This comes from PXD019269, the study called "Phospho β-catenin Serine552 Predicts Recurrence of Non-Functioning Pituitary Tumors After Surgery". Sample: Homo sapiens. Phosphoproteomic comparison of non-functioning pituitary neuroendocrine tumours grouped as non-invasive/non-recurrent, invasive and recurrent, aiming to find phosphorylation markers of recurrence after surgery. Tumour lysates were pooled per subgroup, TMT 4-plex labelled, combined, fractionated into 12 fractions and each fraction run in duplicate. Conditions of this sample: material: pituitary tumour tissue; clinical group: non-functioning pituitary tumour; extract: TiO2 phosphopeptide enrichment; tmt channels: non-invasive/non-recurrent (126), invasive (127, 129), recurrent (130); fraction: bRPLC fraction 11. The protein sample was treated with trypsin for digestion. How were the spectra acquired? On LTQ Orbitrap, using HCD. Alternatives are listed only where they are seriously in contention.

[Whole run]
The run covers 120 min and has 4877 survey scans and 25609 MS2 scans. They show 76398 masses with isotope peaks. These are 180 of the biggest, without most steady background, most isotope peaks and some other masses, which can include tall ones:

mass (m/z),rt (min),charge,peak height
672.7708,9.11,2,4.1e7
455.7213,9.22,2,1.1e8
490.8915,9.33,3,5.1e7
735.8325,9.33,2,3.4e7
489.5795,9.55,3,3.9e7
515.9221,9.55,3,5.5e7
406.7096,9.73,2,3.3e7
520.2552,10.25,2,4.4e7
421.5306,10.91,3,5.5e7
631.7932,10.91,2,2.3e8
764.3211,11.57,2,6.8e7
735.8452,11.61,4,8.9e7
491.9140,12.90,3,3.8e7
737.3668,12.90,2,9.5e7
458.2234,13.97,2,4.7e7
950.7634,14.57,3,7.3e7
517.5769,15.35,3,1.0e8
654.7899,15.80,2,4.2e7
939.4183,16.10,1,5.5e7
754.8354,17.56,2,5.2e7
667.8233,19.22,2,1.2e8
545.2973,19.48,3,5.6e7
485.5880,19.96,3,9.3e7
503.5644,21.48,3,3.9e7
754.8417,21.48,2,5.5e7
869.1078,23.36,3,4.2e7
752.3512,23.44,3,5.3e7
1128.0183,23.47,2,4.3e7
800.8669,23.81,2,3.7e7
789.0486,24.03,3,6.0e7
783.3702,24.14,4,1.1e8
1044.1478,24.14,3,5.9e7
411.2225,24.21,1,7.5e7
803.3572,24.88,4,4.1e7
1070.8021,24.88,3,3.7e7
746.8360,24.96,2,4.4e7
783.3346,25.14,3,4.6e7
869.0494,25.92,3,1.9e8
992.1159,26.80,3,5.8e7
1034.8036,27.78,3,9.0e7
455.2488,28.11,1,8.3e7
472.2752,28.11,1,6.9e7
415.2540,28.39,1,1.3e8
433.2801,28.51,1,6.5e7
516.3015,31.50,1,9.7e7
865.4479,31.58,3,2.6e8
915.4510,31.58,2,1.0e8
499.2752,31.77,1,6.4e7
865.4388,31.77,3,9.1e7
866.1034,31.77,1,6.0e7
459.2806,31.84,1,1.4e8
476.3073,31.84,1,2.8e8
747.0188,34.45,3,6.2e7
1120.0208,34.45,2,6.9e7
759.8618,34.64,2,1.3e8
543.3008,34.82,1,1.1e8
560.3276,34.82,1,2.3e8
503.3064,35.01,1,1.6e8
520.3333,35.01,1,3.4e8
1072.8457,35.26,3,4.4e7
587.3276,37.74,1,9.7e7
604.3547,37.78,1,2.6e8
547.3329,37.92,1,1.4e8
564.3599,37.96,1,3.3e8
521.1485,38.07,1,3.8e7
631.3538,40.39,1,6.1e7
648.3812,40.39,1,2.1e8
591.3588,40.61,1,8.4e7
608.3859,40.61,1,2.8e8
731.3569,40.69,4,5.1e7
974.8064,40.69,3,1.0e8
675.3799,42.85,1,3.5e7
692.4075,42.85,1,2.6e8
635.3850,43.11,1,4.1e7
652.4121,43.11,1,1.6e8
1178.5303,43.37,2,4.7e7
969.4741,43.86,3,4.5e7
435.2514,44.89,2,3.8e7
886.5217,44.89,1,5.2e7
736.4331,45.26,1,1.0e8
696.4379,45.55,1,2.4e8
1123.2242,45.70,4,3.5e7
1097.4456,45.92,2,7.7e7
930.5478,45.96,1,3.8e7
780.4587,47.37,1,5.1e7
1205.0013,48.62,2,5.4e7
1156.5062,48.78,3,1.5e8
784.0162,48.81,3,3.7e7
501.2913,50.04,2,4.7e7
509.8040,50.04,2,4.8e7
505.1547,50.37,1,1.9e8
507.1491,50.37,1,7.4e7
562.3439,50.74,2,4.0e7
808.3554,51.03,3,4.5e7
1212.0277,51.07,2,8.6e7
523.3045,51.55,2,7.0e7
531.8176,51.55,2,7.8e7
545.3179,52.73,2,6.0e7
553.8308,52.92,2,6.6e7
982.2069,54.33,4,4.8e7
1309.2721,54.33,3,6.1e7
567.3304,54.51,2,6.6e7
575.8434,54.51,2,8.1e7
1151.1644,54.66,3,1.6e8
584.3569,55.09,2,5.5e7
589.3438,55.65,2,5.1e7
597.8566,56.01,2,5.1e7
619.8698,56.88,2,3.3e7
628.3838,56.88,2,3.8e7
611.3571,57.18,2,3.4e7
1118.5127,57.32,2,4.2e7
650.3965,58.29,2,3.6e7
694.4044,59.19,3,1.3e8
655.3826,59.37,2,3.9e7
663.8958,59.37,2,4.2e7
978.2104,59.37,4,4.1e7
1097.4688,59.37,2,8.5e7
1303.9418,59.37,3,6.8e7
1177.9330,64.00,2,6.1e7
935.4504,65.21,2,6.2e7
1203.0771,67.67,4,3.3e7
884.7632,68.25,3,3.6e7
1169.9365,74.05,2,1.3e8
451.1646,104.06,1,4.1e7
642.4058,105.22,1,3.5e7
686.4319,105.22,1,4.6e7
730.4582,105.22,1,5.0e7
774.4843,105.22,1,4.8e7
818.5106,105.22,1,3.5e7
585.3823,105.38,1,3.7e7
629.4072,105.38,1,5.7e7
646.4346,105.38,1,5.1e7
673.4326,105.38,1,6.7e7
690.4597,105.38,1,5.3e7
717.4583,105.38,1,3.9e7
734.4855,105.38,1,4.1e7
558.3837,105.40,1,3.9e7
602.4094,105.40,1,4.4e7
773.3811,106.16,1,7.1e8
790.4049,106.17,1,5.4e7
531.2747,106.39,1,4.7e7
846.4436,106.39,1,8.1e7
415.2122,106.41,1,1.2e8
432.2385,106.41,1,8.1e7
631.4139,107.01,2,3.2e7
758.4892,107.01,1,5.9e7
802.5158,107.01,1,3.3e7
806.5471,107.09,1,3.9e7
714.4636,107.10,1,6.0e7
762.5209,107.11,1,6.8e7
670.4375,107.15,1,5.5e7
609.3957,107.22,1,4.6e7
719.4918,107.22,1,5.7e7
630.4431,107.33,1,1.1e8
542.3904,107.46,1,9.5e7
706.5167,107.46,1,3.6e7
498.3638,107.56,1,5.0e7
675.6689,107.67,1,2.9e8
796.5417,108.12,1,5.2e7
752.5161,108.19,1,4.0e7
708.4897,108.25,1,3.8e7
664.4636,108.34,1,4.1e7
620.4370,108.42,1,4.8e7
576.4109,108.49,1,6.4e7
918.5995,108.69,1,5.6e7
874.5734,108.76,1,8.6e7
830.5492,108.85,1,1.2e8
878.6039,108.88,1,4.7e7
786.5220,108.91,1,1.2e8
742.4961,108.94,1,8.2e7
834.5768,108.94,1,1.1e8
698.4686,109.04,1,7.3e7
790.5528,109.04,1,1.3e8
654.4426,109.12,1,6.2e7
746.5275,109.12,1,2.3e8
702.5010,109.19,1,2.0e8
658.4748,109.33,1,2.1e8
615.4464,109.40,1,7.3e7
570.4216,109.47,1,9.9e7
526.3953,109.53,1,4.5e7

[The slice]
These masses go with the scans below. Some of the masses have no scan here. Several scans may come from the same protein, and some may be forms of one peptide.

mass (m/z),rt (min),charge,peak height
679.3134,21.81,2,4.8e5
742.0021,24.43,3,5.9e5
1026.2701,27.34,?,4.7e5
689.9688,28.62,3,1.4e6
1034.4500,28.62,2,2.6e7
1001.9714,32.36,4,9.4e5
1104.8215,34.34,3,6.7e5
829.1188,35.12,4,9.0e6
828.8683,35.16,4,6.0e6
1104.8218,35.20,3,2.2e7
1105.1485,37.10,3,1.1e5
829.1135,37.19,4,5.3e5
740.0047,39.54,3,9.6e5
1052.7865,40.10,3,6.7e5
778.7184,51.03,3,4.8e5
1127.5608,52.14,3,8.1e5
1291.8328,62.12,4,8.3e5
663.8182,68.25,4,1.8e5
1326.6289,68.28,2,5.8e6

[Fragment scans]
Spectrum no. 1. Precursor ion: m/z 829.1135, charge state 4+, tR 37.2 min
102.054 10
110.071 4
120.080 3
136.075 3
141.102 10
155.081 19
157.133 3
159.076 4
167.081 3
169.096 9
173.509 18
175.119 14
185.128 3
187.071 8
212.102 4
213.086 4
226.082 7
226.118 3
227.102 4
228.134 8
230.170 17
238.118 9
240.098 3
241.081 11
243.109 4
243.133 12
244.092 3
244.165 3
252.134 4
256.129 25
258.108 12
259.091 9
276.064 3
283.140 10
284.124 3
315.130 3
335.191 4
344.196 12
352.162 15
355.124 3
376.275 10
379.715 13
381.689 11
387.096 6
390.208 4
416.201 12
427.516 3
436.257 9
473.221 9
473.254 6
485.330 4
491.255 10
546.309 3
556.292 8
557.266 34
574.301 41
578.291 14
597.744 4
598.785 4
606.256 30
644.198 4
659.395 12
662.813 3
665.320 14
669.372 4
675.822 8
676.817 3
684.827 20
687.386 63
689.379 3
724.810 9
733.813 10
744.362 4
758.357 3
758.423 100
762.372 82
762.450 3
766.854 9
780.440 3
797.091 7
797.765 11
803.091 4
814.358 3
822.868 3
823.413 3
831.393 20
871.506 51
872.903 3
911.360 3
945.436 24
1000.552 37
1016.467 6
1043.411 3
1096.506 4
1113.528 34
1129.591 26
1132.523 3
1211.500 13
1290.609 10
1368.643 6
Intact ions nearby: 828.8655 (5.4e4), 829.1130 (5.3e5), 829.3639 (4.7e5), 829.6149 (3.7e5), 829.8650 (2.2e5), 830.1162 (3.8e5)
Peaks accounted for:
102.054  Imm-E
141.102  internal PA-CO
155.081  internal PG
157.133  internal IA-CO
159.076  internal GT
169.096  internal PA
175.119  y1
185.128  internal IA
187.071  internal EG
227.102  internal EP
230.170  cleaved tag
238.118  internal PGT-H2O
240.098  internal QE-H2O
241.081  internal EE-H2O
243.133  internal LE
244.092  internal N(deam)Q
256.129  internal PGT
258.108  internal QE
259.091  internal EE
276.064  internal C(cam)N(deam)
283.140  internal PAN
284.124  internal GEP
315.130  internal QEG
381.689  y7++
390.208  y3
416.201  y8-H3PO4++
473.221  y9-H3PO4++
473.254  b2
491.255  y4
546.309  a3
556.292  b3-H2O
574.301  b3
578.291  y5
597.744  y11-NH3++
606.256  y11++
659.395  a4
665.320  y6
669.372  b4-H2O
684.827  y14-H3PO4++
687.386  b4
724.810  y14-H2O++
733.813  y14++
744.362  y7-H2O
758.423  b5
762.372  y7
831.393  y8-H3PO4
871.506  b6
911.360  y8-H2O
945.436  y9-H3PO4
1000.552  b7
1016.467  y10-H3PO4
1043.411  y9
1113.528  y11-H3PO4
1129.591  b8
1211.500  y11
1368.643  y14-H3PO4
Likeliest peptide: (tmt)-DQTIALEEC(cam)N(deam)QEGEPGTPANS(ph)PSSTSQR
Conf.: 0.65
Could also be: (tmt)-DQTIALEEC(cam)NQ(deam)EGEPGTPANS(ph)PSSTSQR, 0.20
From: Immunoglobulin superfamily member 1 (IGSF1, Q8N6C5)

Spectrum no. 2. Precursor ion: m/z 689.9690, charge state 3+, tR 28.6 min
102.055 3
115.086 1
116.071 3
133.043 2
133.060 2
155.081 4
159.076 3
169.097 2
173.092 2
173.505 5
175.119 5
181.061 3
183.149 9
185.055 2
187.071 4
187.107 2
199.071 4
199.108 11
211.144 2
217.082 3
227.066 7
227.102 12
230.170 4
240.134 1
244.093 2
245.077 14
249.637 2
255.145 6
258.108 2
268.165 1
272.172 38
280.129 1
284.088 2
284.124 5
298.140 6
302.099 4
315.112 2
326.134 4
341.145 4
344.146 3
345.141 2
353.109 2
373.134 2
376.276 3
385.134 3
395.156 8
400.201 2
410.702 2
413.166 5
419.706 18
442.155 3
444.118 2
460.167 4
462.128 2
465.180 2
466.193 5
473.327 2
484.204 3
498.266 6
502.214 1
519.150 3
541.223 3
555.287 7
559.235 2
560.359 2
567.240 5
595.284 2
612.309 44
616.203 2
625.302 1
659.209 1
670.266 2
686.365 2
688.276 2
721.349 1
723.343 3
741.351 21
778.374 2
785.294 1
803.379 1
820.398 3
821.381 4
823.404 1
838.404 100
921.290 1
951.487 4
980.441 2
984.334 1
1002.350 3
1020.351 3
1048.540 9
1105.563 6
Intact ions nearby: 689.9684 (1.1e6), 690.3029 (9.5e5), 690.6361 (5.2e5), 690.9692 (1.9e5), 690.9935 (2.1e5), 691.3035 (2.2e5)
Peaks accounted for:
102.055  a1
133.043  Imm-C(cam)
155.081  internal GP
159.076  internal SA
169.097  internal VS-H2O
175.119  y1
183.149  internal PL-CO
187.071  internal GE
187.107  internal VS
199.108  internal PE-CO
211.144  internal PL
217.082  a2
227.066  b2-H2O
227.102  internal PE
244.093  internal EGG
245.077  b2
249.637  y4++
255.145  y2-NH3
258.108  internal AGE
268.165  internal GPL
272.172  y2
284.088  internal GED-H2O
284.124  internal PEG
302.099  internal GED
315.112  internal C(cam)GP
326.134  b3-H2O
341.145  internal PEGG
344.146  b3
345.141  internal SAGE
373.134  internal AGED
410.702  y8-H2O++
413.166  b4-H2O
419.706  y8++
462.128  internal GEDC(cam)
484.204  b5-H2O
498.266  y4
502.214  b5
541.223  b6-H2O
555.287  y5
559.235  b6
567.240  internal PEGGPE
595.284  y6-NH3
612.309  y6
670.266  b7-H2O
688.276  b7
723.343  y7-H2O
741.351  y7
785.294  b8-H2O
820.398  y8-H2O
821.381  y8-NH3
838.404  y8
951.487  y9
1002.350  b10-H2O
1020.351  b10
1048.540  y10
1105.563  y11
Likeliest peptide: EDVSAGEDC(cam)GPLPEGGPEPR
Conf.: 0.99
Could also be: -
From: Pro-opiomelanocortin (POMC, P01189)

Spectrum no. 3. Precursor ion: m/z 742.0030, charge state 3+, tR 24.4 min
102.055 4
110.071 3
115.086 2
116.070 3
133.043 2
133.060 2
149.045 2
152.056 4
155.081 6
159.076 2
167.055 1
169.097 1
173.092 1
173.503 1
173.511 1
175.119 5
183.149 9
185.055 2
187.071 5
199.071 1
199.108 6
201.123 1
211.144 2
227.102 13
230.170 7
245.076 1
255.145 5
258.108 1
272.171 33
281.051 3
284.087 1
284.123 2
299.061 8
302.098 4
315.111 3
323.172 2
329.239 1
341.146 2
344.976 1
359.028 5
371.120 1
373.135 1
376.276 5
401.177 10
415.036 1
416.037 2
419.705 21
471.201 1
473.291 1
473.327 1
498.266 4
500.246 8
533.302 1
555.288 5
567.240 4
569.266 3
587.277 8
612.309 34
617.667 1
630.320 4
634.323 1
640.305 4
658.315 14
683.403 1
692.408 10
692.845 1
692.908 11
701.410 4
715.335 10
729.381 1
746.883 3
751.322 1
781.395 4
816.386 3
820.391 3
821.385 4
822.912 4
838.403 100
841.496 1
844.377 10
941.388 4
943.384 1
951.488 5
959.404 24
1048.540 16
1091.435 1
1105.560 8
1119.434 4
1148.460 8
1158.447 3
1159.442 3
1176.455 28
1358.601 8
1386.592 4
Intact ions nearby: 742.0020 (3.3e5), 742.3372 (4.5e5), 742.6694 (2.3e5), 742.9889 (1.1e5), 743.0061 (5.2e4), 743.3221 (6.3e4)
Compared with scan 2, the neutral mass is about 156.10 Da heavier. The peaks in common include scan 2's y4, y5, y6, y8, y8++, y9, y10 and y11. Moved by the same mass: scan 2's b2 to 401.177 (b3 here), b3 to 500.246 (b4 here), b5 to 658.315 (b6 here), b6 to 715.335 (b7 here), b7 to 844.377 (b8 here).
Peaks accounted for:
102.055  Imm-E
133.043  Imm-C(cam)
155.081  internal GP
159.076  internal SA
175.119  y1
183.149  internal PL-CO
187.071  internal GE
199.108  internal PE-CO
211.144  internal PL
227.102  internal PE
245.076  internal ED
255.145  y2-NH3
258.108  internal AGE
272.171  y2
284.087  internal GED-H2O
284.123  internal PEG
302.098  internal GED
315.111  internal C(cam)GP
341.146  internal PEGG
373.135  internal AGED
401.177  b3
419.705  y8++
471.201  b9-H2O++
498.266  y4
500.246  b4
555.288  y5
567.240  internal PEGGPE
569.266  b5-H2O
587.277  b5
612.309  y6
630.320  a6
640.305  b6-H2O
658.315  b6
715.335  b7
816.386  a8
820.391  y8-H2O
821.385  y8-NH3
838.403  y8
844.377  b8
941.388  b9-H2O
951.488  y9
959.404  b9
1048.540  y10
1091.435  a10
1105.560  y11
1119.434  b10
1148.460  a11
1158.447  b11-H2O
1159.442  b11-H2O 13C
1176.455  b11
1358.601  a13
1386.592  b13
Likeliest peptide: REDVSAGEDC(cam)GPLPEGGPEPR
Conf.: 0.99
Could also be: -
From: Pro-opiomelanocortin (POMC, P01189)

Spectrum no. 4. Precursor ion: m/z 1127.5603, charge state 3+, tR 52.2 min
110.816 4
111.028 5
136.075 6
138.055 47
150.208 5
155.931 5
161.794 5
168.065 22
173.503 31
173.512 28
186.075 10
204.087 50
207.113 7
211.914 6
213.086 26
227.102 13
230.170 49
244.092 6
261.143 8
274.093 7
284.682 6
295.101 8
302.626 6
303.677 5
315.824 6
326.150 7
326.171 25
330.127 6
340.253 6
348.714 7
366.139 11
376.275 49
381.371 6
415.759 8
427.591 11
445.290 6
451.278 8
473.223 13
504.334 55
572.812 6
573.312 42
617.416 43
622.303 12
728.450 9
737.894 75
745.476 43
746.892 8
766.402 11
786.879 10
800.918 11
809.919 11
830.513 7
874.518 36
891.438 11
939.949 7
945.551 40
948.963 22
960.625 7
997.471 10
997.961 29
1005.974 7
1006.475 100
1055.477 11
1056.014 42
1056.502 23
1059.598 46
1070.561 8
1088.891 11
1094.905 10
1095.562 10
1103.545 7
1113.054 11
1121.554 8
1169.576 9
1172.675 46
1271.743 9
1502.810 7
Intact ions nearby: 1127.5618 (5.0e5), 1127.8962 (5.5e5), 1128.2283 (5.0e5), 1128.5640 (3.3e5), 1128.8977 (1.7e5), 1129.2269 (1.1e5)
Peaks accounted for:
136.075  Imm-Y
230.170  cleaved tag
330.127  internal DDV
376.275  y1
415.759  b4-H3PO4++
451.278  b5-H3PO4++
504.334  y2
573.312  b7-H3PO4++
617.416  y3
622.303  b7++
728.450  y4-NH3
737.894  b10-H3PO4++
745.476  y4
766.402  b11-H3PO4++
786.879  b10++
809.919  b12-H3PO4++
830.513  b4-H3PO4
874.518  y5
891.438  b13-H3PO4++
945.551  y6
948.963  b14-H3PO4++
997.961  b14++
1006.475  b15-H3PO4++
1055.477  b15++
1056.014  b16-H3PO4++
1059.598  y7
1094.905  prec-H3PO4+++
1121.554  prec-H2O+++
1169.576  b18-H3PO4++
1172.675  y8
1271.743  y9
Likeliest peptide: (tmt)-S(ph)SK(tmt)SAEDLTDGSYDDVLNAEQLQK(tmt)
Conf.: 0.65
Could also be: (tmt)-SSK(tmt)S(ph)AEDLTDGSYDDVLNAEQLQK(tmt), 0.20; (tmt)-SS(ph)K(tmt)SAEDLTDGSYDDVLNAEQLQK(tmt), 0.15
Too few site-determining ions to place the modification firmly.
From: Isoform 2 of Armadillo repeat-containing protein 10 (ARMC10, Q8N2F6-2) (or a close relative)

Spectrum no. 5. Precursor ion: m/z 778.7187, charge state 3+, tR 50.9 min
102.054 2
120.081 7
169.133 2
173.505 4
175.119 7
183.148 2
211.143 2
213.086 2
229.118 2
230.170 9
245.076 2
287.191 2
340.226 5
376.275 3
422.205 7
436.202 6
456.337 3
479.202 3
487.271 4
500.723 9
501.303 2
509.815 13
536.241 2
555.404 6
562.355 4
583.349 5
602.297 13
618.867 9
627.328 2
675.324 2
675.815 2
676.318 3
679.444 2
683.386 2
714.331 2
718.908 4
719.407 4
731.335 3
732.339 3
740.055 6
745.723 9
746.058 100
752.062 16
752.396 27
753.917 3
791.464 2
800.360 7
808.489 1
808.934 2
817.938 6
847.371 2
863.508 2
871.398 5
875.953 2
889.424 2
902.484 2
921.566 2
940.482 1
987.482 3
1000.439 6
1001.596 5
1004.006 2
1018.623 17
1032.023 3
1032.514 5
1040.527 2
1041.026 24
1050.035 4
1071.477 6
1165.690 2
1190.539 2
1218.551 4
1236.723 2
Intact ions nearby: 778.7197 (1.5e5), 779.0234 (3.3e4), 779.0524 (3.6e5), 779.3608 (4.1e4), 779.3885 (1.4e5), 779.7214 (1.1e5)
Peaks accounted for:
102.054  Imm-E
120.081  Imm-F
175.119  y1
183.148  internal PL-CO
211.143  internal PL
230.170  cleaved tag
245.076  internal ED
287.191  b1
340.226  y3++
487.271  b3
501.303  y6-NH3++
509.815  y6++
583.349  y7++
602.297  b4
618.867  y8++
679.444  y3
683.386  y9++
718.908  y10++
719.407  y10++ 13C
731.335  b5
746.058  prec-H3PO4+++
791.464  y4-NH3
800.360  b6-H3PO4
808.489  y4
817.938  y12-H3PO4++
871.398  b7-H3PO4
921.566  y5
1000.439  b8-H3PO4
1001.596  y6-NH3
1018.623  y6
1071.477  b9-H3PO4
1165.690  y7
1218.551  b10-H3PO4
1236.723  y8
Likeliest peptide: (tmt)-GAEDES(ph)AEAFPLEFK(tmt)R
Conf.: 0.99
Could also be: -
From: Pro-opiomelanocortin (POMC, P01189)

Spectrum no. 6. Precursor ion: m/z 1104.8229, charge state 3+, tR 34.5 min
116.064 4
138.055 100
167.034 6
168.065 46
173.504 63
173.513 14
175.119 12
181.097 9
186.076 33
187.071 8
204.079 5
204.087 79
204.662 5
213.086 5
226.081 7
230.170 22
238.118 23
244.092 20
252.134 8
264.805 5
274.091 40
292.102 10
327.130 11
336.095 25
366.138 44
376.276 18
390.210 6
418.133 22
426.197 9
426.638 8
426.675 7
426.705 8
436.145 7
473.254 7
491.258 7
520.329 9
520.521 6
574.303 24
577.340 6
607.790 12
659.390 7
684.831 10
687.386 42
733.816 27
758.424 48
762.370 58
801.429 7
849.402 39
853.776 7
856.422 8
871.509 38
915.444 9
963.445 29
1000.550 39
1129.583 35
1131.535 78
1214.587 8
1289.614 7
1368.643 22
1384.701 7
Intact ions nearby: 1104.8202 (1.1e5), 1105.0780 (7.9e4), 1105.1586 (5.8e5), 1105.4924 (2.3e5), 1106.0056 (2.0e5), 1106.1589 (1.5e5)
Peaks accounted for:
175.119  y1
187.071  internal EG
230.170  cleaved tag
336.095  internal PGT(ph)
390.210  y3
473.254  b2
491.258  y4
574.303  b3
607.790  y12-H3PO4++
659.390  a4
684.831  y14-H3PO4++
687.386  b4
733.816  y14++
758.424  b5
762.370  y7
849.402  y8
871.509  b6
963.445  y9
1000.550  b7
1129.583  b8
1131.535  y11
1289.614  b9
1368.643  y14-H3PO4
Likeliest peptide: (tmt)-DQTIALEEC(cam)NQEGEPGT(ph)PANSPSSTSQR
Conf.: 0.99
Could also be: -
From: Immunoglobulin superfamily member 1 (IGSF1, Q8N6C5)

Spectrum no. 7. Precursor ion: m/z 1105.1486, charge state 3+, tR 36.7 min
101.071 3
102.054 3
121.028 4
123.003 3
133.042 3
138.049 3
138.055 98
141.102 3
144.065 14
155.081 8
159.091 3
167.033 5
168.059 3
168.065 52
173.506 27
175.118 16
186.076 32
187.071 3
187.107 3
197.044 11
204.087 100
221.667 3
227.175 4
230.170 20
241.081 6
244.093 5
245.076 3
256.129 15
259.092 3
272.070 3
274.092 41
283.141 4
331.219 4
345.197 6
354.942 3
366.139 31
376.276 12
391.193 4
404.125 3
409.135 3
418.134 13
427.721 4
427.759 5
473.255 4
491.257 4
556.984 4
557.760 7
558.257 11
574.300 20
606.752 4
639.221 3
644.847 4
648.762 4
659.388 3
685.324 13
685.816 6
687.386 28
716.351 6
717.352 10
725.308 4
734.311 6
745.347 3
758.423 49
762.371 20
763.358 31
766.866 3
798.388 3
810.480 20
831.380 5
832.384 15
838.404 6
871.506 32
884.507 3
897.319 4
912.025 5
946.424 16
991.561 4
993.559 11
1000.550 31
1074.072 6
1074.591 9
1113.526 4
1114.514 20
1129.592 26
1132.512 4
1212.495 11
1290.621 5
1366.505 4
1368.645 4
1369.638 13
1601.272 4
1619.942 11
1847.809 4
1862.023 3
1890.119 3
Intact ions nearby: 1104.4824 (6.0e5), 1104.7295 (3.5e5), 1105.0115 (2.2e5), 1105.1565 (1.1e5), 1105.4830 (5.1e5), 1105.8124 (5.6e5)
Peaks accounted for:
101.071  Imm-Q
102.054  Imm-E
133.042  Imm-C(cam)
175.118  y1
230.170  cleaved tag
345.197  b1
404.125  internal EC(cam)N
473.255  b2
491.257  y4
557.760  y11-H2O++
574.300  b3
648.762  y12-NH3++
659.388  a4
685.324  y14-H3PO4++
687.386  b4
725.308  y14-H2O++
734.311  y14++
745.347  y7-NH3
758.423  b5
762.371  y7
832.384  y8-NH3
871.506  b6
946.424  y9-H2O
1000.550  b7
1114.514  y11-H2O
1129.592  b8
1132.512  y11
1369.638  y14-H3PO4
Likeliest peptide: (tmt)-DQTIALEEC(cam)NQEGEPGT(ph)PAN(deam)SPSSTSQR
Conf.: 0.50
Could also be: (tmt)-DQTIALEEC(cam)N(deam)QEGEPGT(ph)PANSPSSTSQR, 0.25; (tmt)-DQTIALEEC(cam)NQEGEPGT(ph)PANSPSSTSQ(deam)R, 0.10; (tmt)-DQTIALEEC(cam)NQ(deam)EGEPGT(ph)PANSPSSTSQR, 0.05
From: Immunoglobulin superfamily member 1 (IGSF1, Q8N6C5)

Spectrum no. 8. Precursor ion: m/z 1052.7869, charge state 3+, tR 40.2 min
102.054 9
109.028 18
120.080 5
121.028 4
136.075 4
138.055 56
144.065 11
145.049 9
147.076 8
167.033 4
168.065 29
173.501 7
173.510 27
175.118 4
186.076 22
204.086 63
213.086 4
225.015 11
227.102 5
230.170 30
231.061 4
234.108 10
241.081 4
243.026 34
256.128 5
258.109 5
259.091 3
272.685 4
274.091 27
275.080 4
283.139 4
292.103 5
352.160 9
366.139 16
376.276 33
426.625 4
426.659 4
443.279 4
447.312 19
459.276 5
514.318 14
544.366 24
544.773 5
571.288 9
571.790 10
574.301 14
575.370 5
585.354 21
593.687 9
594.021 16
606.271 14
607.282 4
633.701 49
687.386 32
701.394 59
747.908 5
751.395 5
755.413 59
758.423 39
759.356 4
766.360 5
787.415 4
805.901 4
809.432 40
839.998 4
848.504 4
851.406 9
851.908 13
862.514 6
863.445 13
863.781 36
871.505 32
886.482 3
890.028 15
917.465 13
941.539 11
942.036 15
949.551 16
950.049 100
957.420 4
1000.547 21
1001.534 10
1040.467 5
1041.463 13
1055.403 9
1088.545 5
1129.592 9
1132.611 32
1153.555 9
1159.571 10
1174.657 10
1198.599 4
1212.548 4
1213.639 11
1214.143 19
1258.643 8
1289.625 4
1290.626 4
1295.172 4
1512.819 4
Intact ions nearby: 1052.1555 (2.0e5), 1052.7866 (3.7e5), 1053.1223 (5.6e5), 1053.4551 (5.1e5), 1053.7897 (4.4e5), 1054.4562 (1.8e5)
Compared with scan 6, the neutral mass is about 156.11 Da lighter. The peaks in common include that scan's b3, b4, b5, b6, b7, b8 and b9. Shifted by that mass: scan 6's y3 to 234.108 (y2 here), y7 to 606.271 (y6 here).
Peaks accounted for:
102.054  Imm-E
147.076  y1
230.170  cleaved tag
234.108  y2
574.301  b3
606.271  y6
687.386  b4
758.423  b5
871.505  b6
957.420  y10-H3PO4
1000.547  b7
1055.403  y10
1129.592  b8
1212.548  y13-H3PO4
1289.625  b9
1290.626  b9 13C
Likeliest peptide: (tmt)-DQTIALEEC(cam)NQEGEPGTPANS(ph)PSSTSQ
Conf.: 0.90
Could also be: -
From: Immunoglobulin superfamily member 1 (IGSF1, Q8N6C5)

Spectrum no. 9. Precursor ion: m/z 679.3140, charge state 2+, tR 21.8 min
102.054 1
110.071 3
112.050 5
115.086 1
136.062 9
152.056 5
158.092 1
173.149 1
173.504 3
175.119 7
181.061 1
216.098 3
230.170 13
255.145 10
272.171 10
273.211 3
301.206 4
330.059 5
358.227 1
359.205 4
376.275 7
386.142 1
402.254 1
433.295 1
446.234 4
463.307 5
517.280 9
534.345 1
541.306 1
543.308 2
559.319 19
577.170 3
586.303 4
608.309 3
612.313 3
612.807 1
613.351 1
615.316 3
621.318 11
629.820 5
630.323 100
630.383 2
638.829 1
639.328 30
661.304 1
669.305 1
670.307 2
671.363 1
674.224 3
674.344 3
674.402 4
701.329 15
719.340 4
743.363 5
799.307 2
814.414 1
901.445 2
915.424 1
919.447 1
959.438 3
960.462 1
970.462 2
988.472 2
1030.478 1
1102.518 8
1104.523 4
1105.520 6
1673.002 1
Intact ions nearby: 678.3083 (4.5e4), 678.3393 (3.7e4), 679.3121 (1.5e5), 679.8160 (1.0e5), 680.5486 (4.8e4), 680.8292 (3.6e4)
Peaks accounted for:
158.092  y1-NH3
175.119  y1
230.170  cleaved tag
255.145  y2-NH3
272.171  y2
273.211  a1
301.206  b1
359.205  y3
402.254  b2
446.234  y4
517.280  b3
541.306  y5-H2O
559.319  y5
586.303  b4-H3PO4
630.323  prec-H3PO4++
670.307  prec-H2O++
674.344  y6
701.329  b5-H3PO4
743.363  y7-H3PO4
799.307  b5
814.414  b6-H3PO4
901.445  b7-H3PO4
959.438  y9-H3PO4
988.472  b8-H3PO4
Likeliest peptide: (tmt)-ATDS(ph)DLSSPR
Conf.: 0.99
Could also be: -
From: BUD13 homolog (BUD13, Q9BRD0)

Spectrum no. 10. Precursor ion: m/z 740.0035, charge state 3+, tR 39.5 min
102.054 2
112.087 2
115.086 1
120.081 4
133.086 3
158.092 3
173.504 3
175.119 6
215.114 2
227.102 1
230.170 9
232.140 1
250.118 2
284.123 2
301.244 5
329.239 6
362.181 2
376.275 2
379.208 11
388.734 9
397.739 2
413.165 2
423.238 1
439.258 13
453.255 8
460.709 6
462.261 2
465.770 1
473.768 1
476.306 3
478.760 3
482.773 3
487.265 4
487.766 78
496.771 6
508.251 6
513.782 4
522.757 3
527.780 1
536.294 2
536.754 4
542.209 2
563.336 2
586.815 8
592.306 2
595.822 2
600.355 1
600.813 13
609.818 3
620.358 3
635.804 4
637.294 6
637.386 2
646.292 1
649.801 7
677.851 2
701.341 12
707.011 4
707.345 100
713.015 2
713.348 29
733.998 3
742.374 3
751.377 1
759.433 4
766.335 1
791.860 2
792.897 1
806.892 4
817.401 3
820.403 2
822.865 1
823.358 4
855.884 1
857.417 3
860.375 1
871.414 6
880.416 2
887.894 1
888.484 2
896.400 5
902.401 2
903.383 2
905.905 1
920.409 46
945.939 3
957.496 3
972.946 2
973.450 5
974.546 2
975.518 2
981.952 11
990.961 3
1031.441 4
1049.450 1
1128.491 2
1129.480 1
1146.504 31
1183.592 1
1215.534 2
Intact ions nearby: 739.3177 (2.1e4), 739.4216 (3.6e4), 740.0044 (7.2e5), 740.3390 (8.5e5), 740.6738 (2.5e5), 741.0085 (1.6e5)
Peaks accounted for:
102.054  Imm-E
112.087  Imm-R-NH3
120.081  Imm-F
158.092  y1-NH3
175.119  y1
215.114  y2-NH3
227.102  internal PE
230.170  cleaved tag
232.140  y2
284.123  internal EPG
301.244  a1
329.239  b1
362.181  y3-NH3
379.208  y3
388.734  b5++
413.165  internal EPGE
453.255  b6++
460.709  y8++
476.306  b2
487.766  b7-H3PO4++
508.251  y4
536.294  b8-H3PO4++
536.754  b7++
542.209  internal PGEEE
563.336  b3
600.813  b9-H3PO4++
620.358  b4
637.294  y5
649.801  b9++
677.851  b11-H3PO4++
707.345  prec-H3PO4+++
733.998  prec-H2O+++
742.374  b12-H3PO4++
759.433  b5-NH3
766.335  y6
806.892  b13-H3PO4++
822.865  y15-H3PO4++
823.358  y7
855.884  b13++
871.414  b14-H3PO4++
888.484  b6-NH3
896.400  y16-H3PO4++
902.401  y8-H2O
903.383  y8-NH3
920.409  y8
973.450  b16-H3PO4++
1031.441  y9-H2O
1049.450  y9
1128.491  y10-H2O
1129.480  y10-NH3
1146.504  y10
1215.534  y11-H3PO4
Likeliest peptide: (tmt)-VFSGRES(ph)PEPGEEEFGR
Conf.: 0.99
Could also be: -
From: Modulator of apoptosis 1 (MOAP1, Q96BY2)

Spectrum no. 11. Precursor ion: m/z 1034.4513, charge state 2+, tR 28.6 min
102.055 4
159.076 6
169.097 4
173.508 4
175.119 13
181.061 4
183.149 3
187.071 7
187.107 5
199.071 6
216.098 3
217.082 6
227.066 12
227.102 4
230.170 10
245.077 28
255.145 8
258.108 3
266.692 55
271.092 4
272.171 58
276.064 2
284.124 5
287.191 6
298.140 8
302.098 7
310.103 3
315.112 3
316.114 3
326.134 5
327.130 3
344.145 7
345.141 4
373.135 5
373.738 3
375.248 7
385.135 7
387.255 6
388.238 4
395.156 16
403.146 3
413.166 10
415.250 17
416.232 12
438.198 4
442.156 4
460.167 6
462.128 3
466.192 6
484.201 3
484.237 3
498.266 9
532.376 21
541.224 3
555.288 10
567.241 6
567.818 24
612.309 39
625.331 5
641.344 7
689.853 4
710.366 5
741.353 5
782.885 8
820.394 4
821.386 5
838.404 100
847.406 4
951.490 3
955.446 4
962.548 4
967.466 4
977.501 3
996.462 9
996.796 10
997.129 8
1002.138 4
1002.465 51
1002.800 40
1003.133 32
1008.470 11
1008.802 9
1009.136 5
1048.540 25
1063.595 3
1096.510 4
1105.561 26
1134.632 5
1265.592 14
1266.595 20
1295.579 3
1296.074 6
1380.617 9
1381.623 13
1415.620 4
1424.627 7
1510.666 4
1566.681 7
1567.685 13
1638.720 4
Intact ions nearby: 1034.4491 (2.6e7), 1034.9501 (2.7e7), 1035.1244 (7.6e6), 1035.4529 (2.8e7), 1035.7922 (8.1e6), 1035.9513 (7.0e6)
The same neutral mass as scan 2, at another charge and at about the same time. Shared peaks include that scan's y4, y5, y6, y7, y8, y9, y10 and y11.
Peaks accounted for:
102.055  a1
175.119  y1
216.098  internal SAG
217.082  a2
227.066  b2-H2O
245.077  b2
255.145  y2-NH3
258.108  internal AGE
272.171  y2
284.124  internal PEG
302.098  internal GED
315.112  internal C(cam)GP
326.134  b3-H2O
344.145  b3
345.141  internal SAGE
373.135  internal AGED
413.166  b4-H2O
438.198  internal PEGGP
462.128  internal GEDC(cam)
484.201  b5-H2O
498.266  y4
541.224  b6-H2O
555.288  y5
567.241  internal PEGGPE
612.309  y6
741.353  y7
820.394  y8-H2O
821.386  y8-NH3
838.404  y8
951.490  y9
1048.540  y10
1105.561  y11
1265.592  y12
1266.595  y12 13C
1380.617  y13
1381.623  y13 13C
1566.681  y15
1567.685  y15 13C
Likeliest peptide: EDVSAGEDC(cam)GPLPEGGPEPR
Conf.: 0.99
Could also be: -
From: Pro-opiomelanocortin (POMC, P01189)

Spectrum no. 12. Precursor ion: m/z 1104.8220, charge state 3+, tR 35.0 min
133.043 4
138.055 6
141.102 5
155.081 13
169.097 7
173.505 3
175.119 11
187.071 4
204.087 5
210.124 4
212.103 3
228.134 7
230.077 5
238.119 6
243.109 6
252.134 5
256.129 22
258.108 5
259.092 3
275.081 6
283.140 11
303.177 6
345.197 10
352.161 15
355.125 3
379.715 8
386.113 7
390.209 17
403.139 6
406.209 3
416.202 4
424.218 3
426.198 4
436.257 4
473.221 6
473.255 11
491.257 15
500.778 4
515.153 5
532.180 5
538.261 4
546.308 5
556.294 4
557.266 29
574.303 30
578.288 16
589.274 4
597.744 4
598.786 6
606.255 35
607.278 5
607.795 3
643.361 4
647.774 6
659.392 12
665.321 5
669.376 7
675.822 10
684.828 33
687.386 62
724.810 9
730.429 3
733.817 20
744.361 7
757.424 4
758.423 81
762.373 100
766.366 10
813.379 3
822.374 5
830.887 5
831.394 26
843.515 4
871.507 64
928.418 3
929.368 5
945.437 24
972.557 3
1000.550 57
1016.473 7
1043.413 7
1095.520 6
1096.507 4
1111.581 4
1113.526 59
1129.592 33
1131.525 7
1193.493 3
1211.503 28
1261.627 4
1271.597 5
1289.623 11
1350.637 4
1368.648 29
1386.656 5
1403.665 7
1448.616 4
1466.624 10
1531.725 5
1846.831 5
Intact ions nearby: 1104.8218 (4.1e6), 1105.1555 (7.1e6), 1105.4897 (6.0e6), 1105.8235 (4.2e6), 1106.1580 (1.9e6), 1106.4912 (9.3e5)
The same precursor as scan 6. A modification may sit on another residue here, which would move the fragments between the two sites. Shared peaks include that scan's b7, b8, b9, y1, y3, y4, y7 and y14++.
Peaks accounted for:
133.043  Imm-C(cam)
141.102  internal PA-CO
155.081  internal PG
169.097  internal PA
175.119  y1
187.071  internal EG
238.119  internal PGT-H2O
243.109  internal NQ
256.129  internal PGT
258.108  internal QE
259.092  internal EE
275.081  internal C(cam)N
283.140  internal PAN
303.177  y2
345.197  b1
390.209  y3
403.139  internal C(cam)NQ
416.202  y8-H3PO4++
424.218  internal PGTPA
473.221  y9-H3PO4++
473.255  b2
491.257  y4
532.180  internal EC(cam)NQ
538.261  internal PGTPAN
546.308  a3
556.294  b3-H2O
574.303  b3
578.288  y5
597.744  y11-NH3++
606.255  y11++
607.795  y12-H3PO4++
647.774  y12-H2O++
659.392  a4
665.321  y6
669.376  b4-H2O
684.828  y14-H3PO4++
687.386  b4
724.810  y14-H2O++
730.429  a5
733.817  y14++
744.361  y7-H2O
758.423  b5
762.373  y7
831.394  y8-H3PO4
843.515  a6
871.507  b6
929.368  y8
945.437  y9-H3PO4
972.557  a7
1000.550  b7
1016.473  y10-H3PO4
1043.413  y9
1111.581  b8-H2O
1113.526  y11-H3PO4
1129.592  b8
1193.493  y11-H2O
1211.503  y11
1261.627  a9
1289.623  b9
1368.648  y14-H3PO4
1403.665  b10
1448.616  y14-H2O
1466.624  y14
1531.725  b11
1846.831  b14
Likeliest peptide: (tmt)-DQTIALEEC(cam)NQEGEPGTPANS(ph)PSSTSQR
Conf.: 0.99
Could also be: -
From: Immunoglobulin superfamily member 1 (IGSF1, Q8N6C5)

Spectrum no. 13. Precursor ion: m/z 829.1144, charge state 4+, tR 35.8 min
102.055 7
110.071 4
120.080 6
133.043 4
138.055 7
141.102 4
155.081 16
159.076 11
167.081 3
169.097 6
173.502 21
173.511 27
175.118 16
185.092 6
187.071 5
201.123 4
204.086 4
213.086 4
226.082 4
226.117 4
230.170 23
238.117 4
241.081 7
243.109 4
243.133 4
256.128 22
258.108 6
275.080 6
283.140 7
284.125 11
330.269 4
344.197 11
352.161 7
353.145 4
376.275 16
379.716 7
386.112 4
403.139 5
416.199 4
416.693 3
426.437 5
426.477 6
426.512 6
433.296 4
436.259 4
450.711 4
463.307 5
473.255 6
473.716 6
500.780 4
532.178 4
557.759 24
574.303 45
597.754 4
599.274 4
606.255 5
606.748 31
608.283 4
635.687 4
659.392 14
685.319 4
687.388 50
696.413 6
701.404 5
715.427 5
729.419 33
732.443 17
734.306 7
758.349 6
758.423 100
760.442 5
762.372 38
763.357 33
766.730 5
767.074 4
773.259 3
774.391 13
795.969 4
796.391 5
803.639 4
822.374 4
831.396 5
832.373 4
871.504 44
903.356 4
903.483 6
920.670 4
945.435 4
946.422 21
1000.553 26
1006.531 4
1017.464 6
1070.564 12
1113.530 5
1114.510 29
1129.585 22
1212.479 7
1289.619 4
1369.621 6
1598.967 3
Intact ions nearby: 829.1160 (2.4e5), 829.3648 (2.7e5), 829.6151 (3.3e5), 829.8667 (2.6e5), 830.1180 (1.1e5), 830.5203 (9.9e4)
Relative to scan 6, this peptide measures about 0.98 Da heavier. Recurring here: that scan's b4, b5, b6, b7, b8, b9, y1 and y7. Shifted by that mass, divided by the ion's charge: that scan's y14++ to 734.306.
Peaks accounted for:
102.055  Imm-E
133.043  Imm-C(cam)
141.102  internal PA-CO
155.081  internal PG
159.076  internal GT
167.081  internal PS-H2O
169.097  internal PA
175.118  y1
185.092  internal PS
187.071  internal EG
230.170  cleaved tag
238.117  internal PGT-H2O
243.109  internal NQ
243.133  internal LE
256.128  internal PGT
258.108  internal QE
275.080  internal C(cam)N
284.125  internal GEP
403.139  internal C(cam)NQ
416.199  y8-H3PO4++
473.255  b2
473.716  y9-H3PO4++
532.178  internal EC(cam)NQ
557.759  y11-H3PO4++
574.303  b3
606.748  y11++
608.283  y12-H3PO4++
659.392  a4
685.319  y14-H3PO4++
687.388  b4
734.306  y14++
758.423  b5
762.372  y7
831.396  y8-H3PO4
871.504  b6
946.422  y9-H3PO4
1000.553  b7
1017.464  y10-H3PO4
1114.510  y11-H3PO4
1129.585  b8
1212.479  y11
1289.619  b9
1369.621  y14-H3PO4
Likeliest peptide: (tmt)-DQTIALEEC(cam)NQEGEPGTPAN(deam)S(ph)PSSTSQR
Conf.: 0.85
Could also be: (tmt)-DQTIALEEC(cam)NQEGEPGTPANS(ph)PSSTSQ(deam)R, 0.05
From: Immunoglobulin superfamily member 1 (IGSF1, Q8N6C5)

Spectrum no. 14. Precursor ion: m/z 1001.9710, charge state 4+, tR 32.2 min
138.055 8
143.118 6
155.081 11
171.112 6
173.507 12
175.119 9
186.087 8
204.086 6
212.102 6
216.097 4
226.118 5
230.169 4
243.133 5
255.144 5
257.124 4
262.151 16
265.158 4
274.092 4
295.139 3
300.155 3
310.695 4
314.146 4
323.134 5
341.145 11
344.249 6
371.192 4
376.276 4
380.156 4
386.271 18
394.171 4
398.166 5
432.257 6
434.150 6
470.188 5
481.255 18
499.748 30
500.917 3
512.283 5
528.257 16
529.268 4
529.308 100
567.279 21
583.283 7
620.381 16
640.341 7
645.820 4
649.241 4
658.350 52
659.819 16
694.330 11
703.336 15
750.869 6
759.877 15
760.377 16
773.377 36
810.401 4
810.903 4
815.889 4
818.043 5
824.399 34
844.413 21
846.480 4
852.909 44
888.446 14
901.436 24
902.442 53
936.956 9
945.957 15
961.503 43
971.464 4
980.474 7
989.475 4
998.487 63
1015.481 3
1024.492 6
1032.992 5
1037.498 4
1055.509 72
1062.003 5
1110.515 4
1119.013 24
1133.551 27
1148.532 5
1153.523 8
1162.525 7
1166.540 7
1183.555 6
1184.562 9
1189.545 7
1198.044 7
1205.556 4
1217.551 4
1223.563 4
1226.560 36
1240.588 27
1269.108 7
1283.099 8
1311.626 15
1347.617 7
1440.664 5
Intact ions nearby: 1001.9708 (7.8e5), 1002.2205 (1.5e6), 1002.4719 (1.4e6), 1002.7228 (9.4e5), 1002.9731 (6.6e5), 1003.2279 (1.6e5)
Peaks accounted for:
143.118  internal GL-CO
155.081  internal GP
171.112  internal GL
175.119  y1
186.087  internal GQ
212.102  internal GPG
216.097  internal QS
226.118  internal PGA
230.169  cleaved tag
243.133  internal LE
257.124  internal AGQ
262.151  y2
265.158  y5++
300.155  internal LEG
310.695  b3++
314.146  internal AGQG
341.145  internal PGAD
371.192  internal AGLE
386.271  b1
432.257  y4
470.188  internal PGADE
481.255  b6++
499.748  y10++
512.283  y5-NH3
528.257  y11++
529.308  y5
567.279  b8++
583.283  y12-H2O++
620.381  b3
640.341  y6-H2O
658.350  y6
659.819  b10++
694.330  b11-H2O++
703.336  b11++
750.869  b12-H2O++
759.877  b12++
760.377  b12++ 13C
773.377  y7
815.889  b13-NH3++
818.043  b23+++
824.399  b13++
844.413  y8
846.480  b5
852.909  b14++
901.436  y9
902.442  b15++
936.956  b16-H2O++
945.957  b16++
961.503  b6
980.474  y10-H2O
989.475  b17++
998.487  y10
1032.992  b18++
1037.498  y11-H2O
1055.509  y11
1119.013  b20++
1133.551  b8
1153.523  b21-H2O++
1162.525  b21++
1166.540  y12-NH3
1189.545  b22-NH3++
1198.044  b22++
1217.551  b23-H2O++
1223.563  y13-NH3
1226.560  b23++
1240.588  y13
1283.099  b24++
1311.626  y14
1347.617  b25++
1440.664  y15
Likeliest peptide: (tmt)-RPHPEDGDGQSLEGVSSSGDSAGLEAGQGPGADEPGLSR
Conf.: 0.99
Could also be: -
From: Zinc finger and SCAN domain-containing protein 18 (ZSCAN18, Q8TBC5)

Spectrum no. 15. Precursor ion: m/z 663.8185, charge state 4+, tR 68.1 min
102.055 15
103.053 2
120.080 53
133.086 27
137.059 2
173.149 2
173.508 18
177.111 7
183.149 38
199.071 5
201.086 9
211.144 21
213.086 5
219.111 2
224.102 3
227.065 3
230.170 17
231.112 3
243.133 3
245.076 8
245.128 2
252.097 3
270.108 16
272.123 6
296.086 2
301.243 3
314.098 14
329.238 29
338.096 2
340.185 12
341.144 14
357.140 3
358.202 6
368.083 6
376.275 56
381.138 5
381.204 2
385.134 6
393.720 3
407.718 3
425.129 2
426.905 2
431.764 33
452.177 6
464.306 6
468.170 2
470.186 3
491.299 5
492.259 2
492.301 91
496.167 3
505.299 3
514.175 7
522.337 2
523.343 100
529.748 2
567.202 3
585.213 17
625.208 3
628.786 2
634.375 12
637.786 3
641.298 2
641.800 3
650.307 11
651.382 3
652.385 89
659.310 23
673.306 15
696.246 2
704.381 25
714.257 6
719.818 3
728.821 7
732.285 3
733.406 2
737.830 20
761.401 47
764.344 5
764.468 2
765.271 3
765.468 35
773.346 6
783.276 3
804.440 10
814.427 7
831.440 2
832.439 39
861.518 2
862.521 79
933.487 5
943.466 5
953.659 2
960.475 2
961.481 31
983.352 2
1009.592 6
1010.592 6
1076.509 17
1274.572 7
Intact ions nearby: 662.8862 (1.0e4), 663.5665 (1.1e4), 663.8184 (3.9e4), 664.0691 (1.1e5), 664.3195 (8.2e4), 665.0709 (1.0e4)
Peaks accounted for:
102.055  Imm-E
120.080  Imm-F
183.149  internal PL-CO
201.086  internal AE
211.144  internal PL
213.086  internal PN(deam)
219.111  internal AF
227.065  internal ED-H2O
230.170  cleaved tag
243.133  internal LE
245.076  internal ED
245.128  internal FP
270.108  internal PN(deam)G
272.123  internal AEA
301.243  a1
329.238  b1
340.185  internal PLE
341.144  internal PN(deam)GA
368.083  internal ES(ph)A
376.275  y1
431.764  y5++
464.306  a2
470.186  internal PN(deam)GAE
492.301  b2
505.299  y6++
523.343  y2
585.213  internal PN(deam)GAED
634.375  y3-H2O
652.385  y3
659.310  prec-H2O++++
704.381  b4
733.406  a5
761.401  b5
765.468  y4
804.440  a6
814.427  b6-H2O
832.439  b6
862.521  y5
933.487  a7
943.466  b7-H2O
961.481  b7
1009.592  y6
1010.592  y6 13C
1076.509  b8
1274.572  b10-H3PO4
Likeliest peptide: (tmt)-VYPN(deam)GAEDES(ph)AEAFPLEFK(tmt)
Conf.: 0.90
Could also be: -
From: Pro-opiomelanocortin (POMC, P01189)

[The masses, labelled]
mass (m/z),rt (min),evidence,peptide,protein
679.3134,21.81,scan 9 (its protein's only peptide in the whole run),(tmt)-ATDS(ph)DLSSPR,BUD13 (rests on one peptide)
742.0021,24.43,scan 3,REDVSAGEDC(cam)GPLPEGGPEPR,POMC
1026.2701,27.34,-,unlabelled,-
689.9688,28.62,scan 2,EDVSAGEDC(cam)GPLPEGGPEPR,POMC
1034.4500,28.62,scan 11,EDVSAGEDC(cam)GPLPEGGPEPR,POMC
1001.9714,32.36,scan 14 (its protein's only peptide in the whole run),(tmt)-RPHPEDGDGQSLEGVSSSGDSAGLEAGQGPGADEPGLSR,ZSCAN18 (rests on one peptide)
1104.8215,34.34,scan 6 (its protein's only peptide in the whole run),(tmt)-DQTIALEEC(cam)NQEGEPGT(ph)PANSPSSTSQR,IGSF1 (rests on one peptide)
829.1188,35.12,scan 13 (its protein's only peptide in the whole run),(tmt)-DQTIALEEC(cam)NQEGEPGTPAN(deam)S(ph)PSSTSQR,IGSF1 (rests on one peptide)
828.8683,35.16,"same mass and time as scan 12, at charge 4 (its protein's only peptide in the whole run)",(tmt)-DQTIALEEC(cam)NQEGEPGTPANS(ph)PSSTSQR,IGSF1 (rests on one peptide)
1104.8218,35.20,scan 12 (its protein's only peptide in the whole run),(tmt)-DQTIALEEC(cam)NQEGEPGTPANS(ph)PSSTSQR,IGSF1 (rests on one peptide)
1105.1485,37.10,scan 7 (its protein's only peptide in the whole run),(tmt)-DQTIALEEC(cam)NQEGEPGT(ph)PAN(deam)SPSSTSQR (uncertain),IGSF1 (rests on one peptide)
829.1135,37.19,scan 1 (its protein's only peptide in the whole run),(tmt)-DQTIALEEC(cam)N(deam)QEGEPGTPANS(ph)PSSTSQR (uncertain),IGSF1 (rests on one peptide)
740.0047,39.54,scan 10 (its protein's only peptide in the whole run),(tmt)-VFSGRES(ph)PEPGEEEFGR,MOAP1 (rests on one peptide)
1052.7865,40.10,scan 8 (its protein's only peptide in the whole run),(tmt)-DQTIALEEC(cam)NQEGEPGTPANS(ph)PSSTSQ,IGSF1 (rests on one peptide)
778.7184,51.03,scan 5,(tmt)-GAEDES(ph)AEAFPLEFK(tmt)R,POMC
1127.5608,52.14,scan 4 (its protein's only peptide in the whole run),(tmt)-S(ph)SK(tmt)SAEDLTDGSYDDVLNAEQLQK(tmt) (site uncertain),ARMC10 (or a close relative) (rests on one peptide)
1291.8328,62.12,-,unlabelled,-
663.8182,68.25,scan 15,(tmt)-VYPN(deam)GAEDES(ph)AEAFPLEFK(tmt),POMC
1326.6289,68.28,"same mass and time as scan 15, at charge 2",(tmt)-VYPN(deam)GAEDES(ph)AEAFPLEFK(tmt),POMC

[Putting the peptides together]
- Scans 1, 6, 7, 8, 12 and 13: 2 peptides of Immunoglobulin superfamily member 1 (IGSF1, Q8N6C5). These scans cover residues 1300-1327 of its 1336 residues.
- Scans 2, 3, 5, 11 and 15: 4 peptides of Pro-opiomelanocortin (POMC, P01189). These scans cover residues 104-124 and 159-178 of its 267 residues.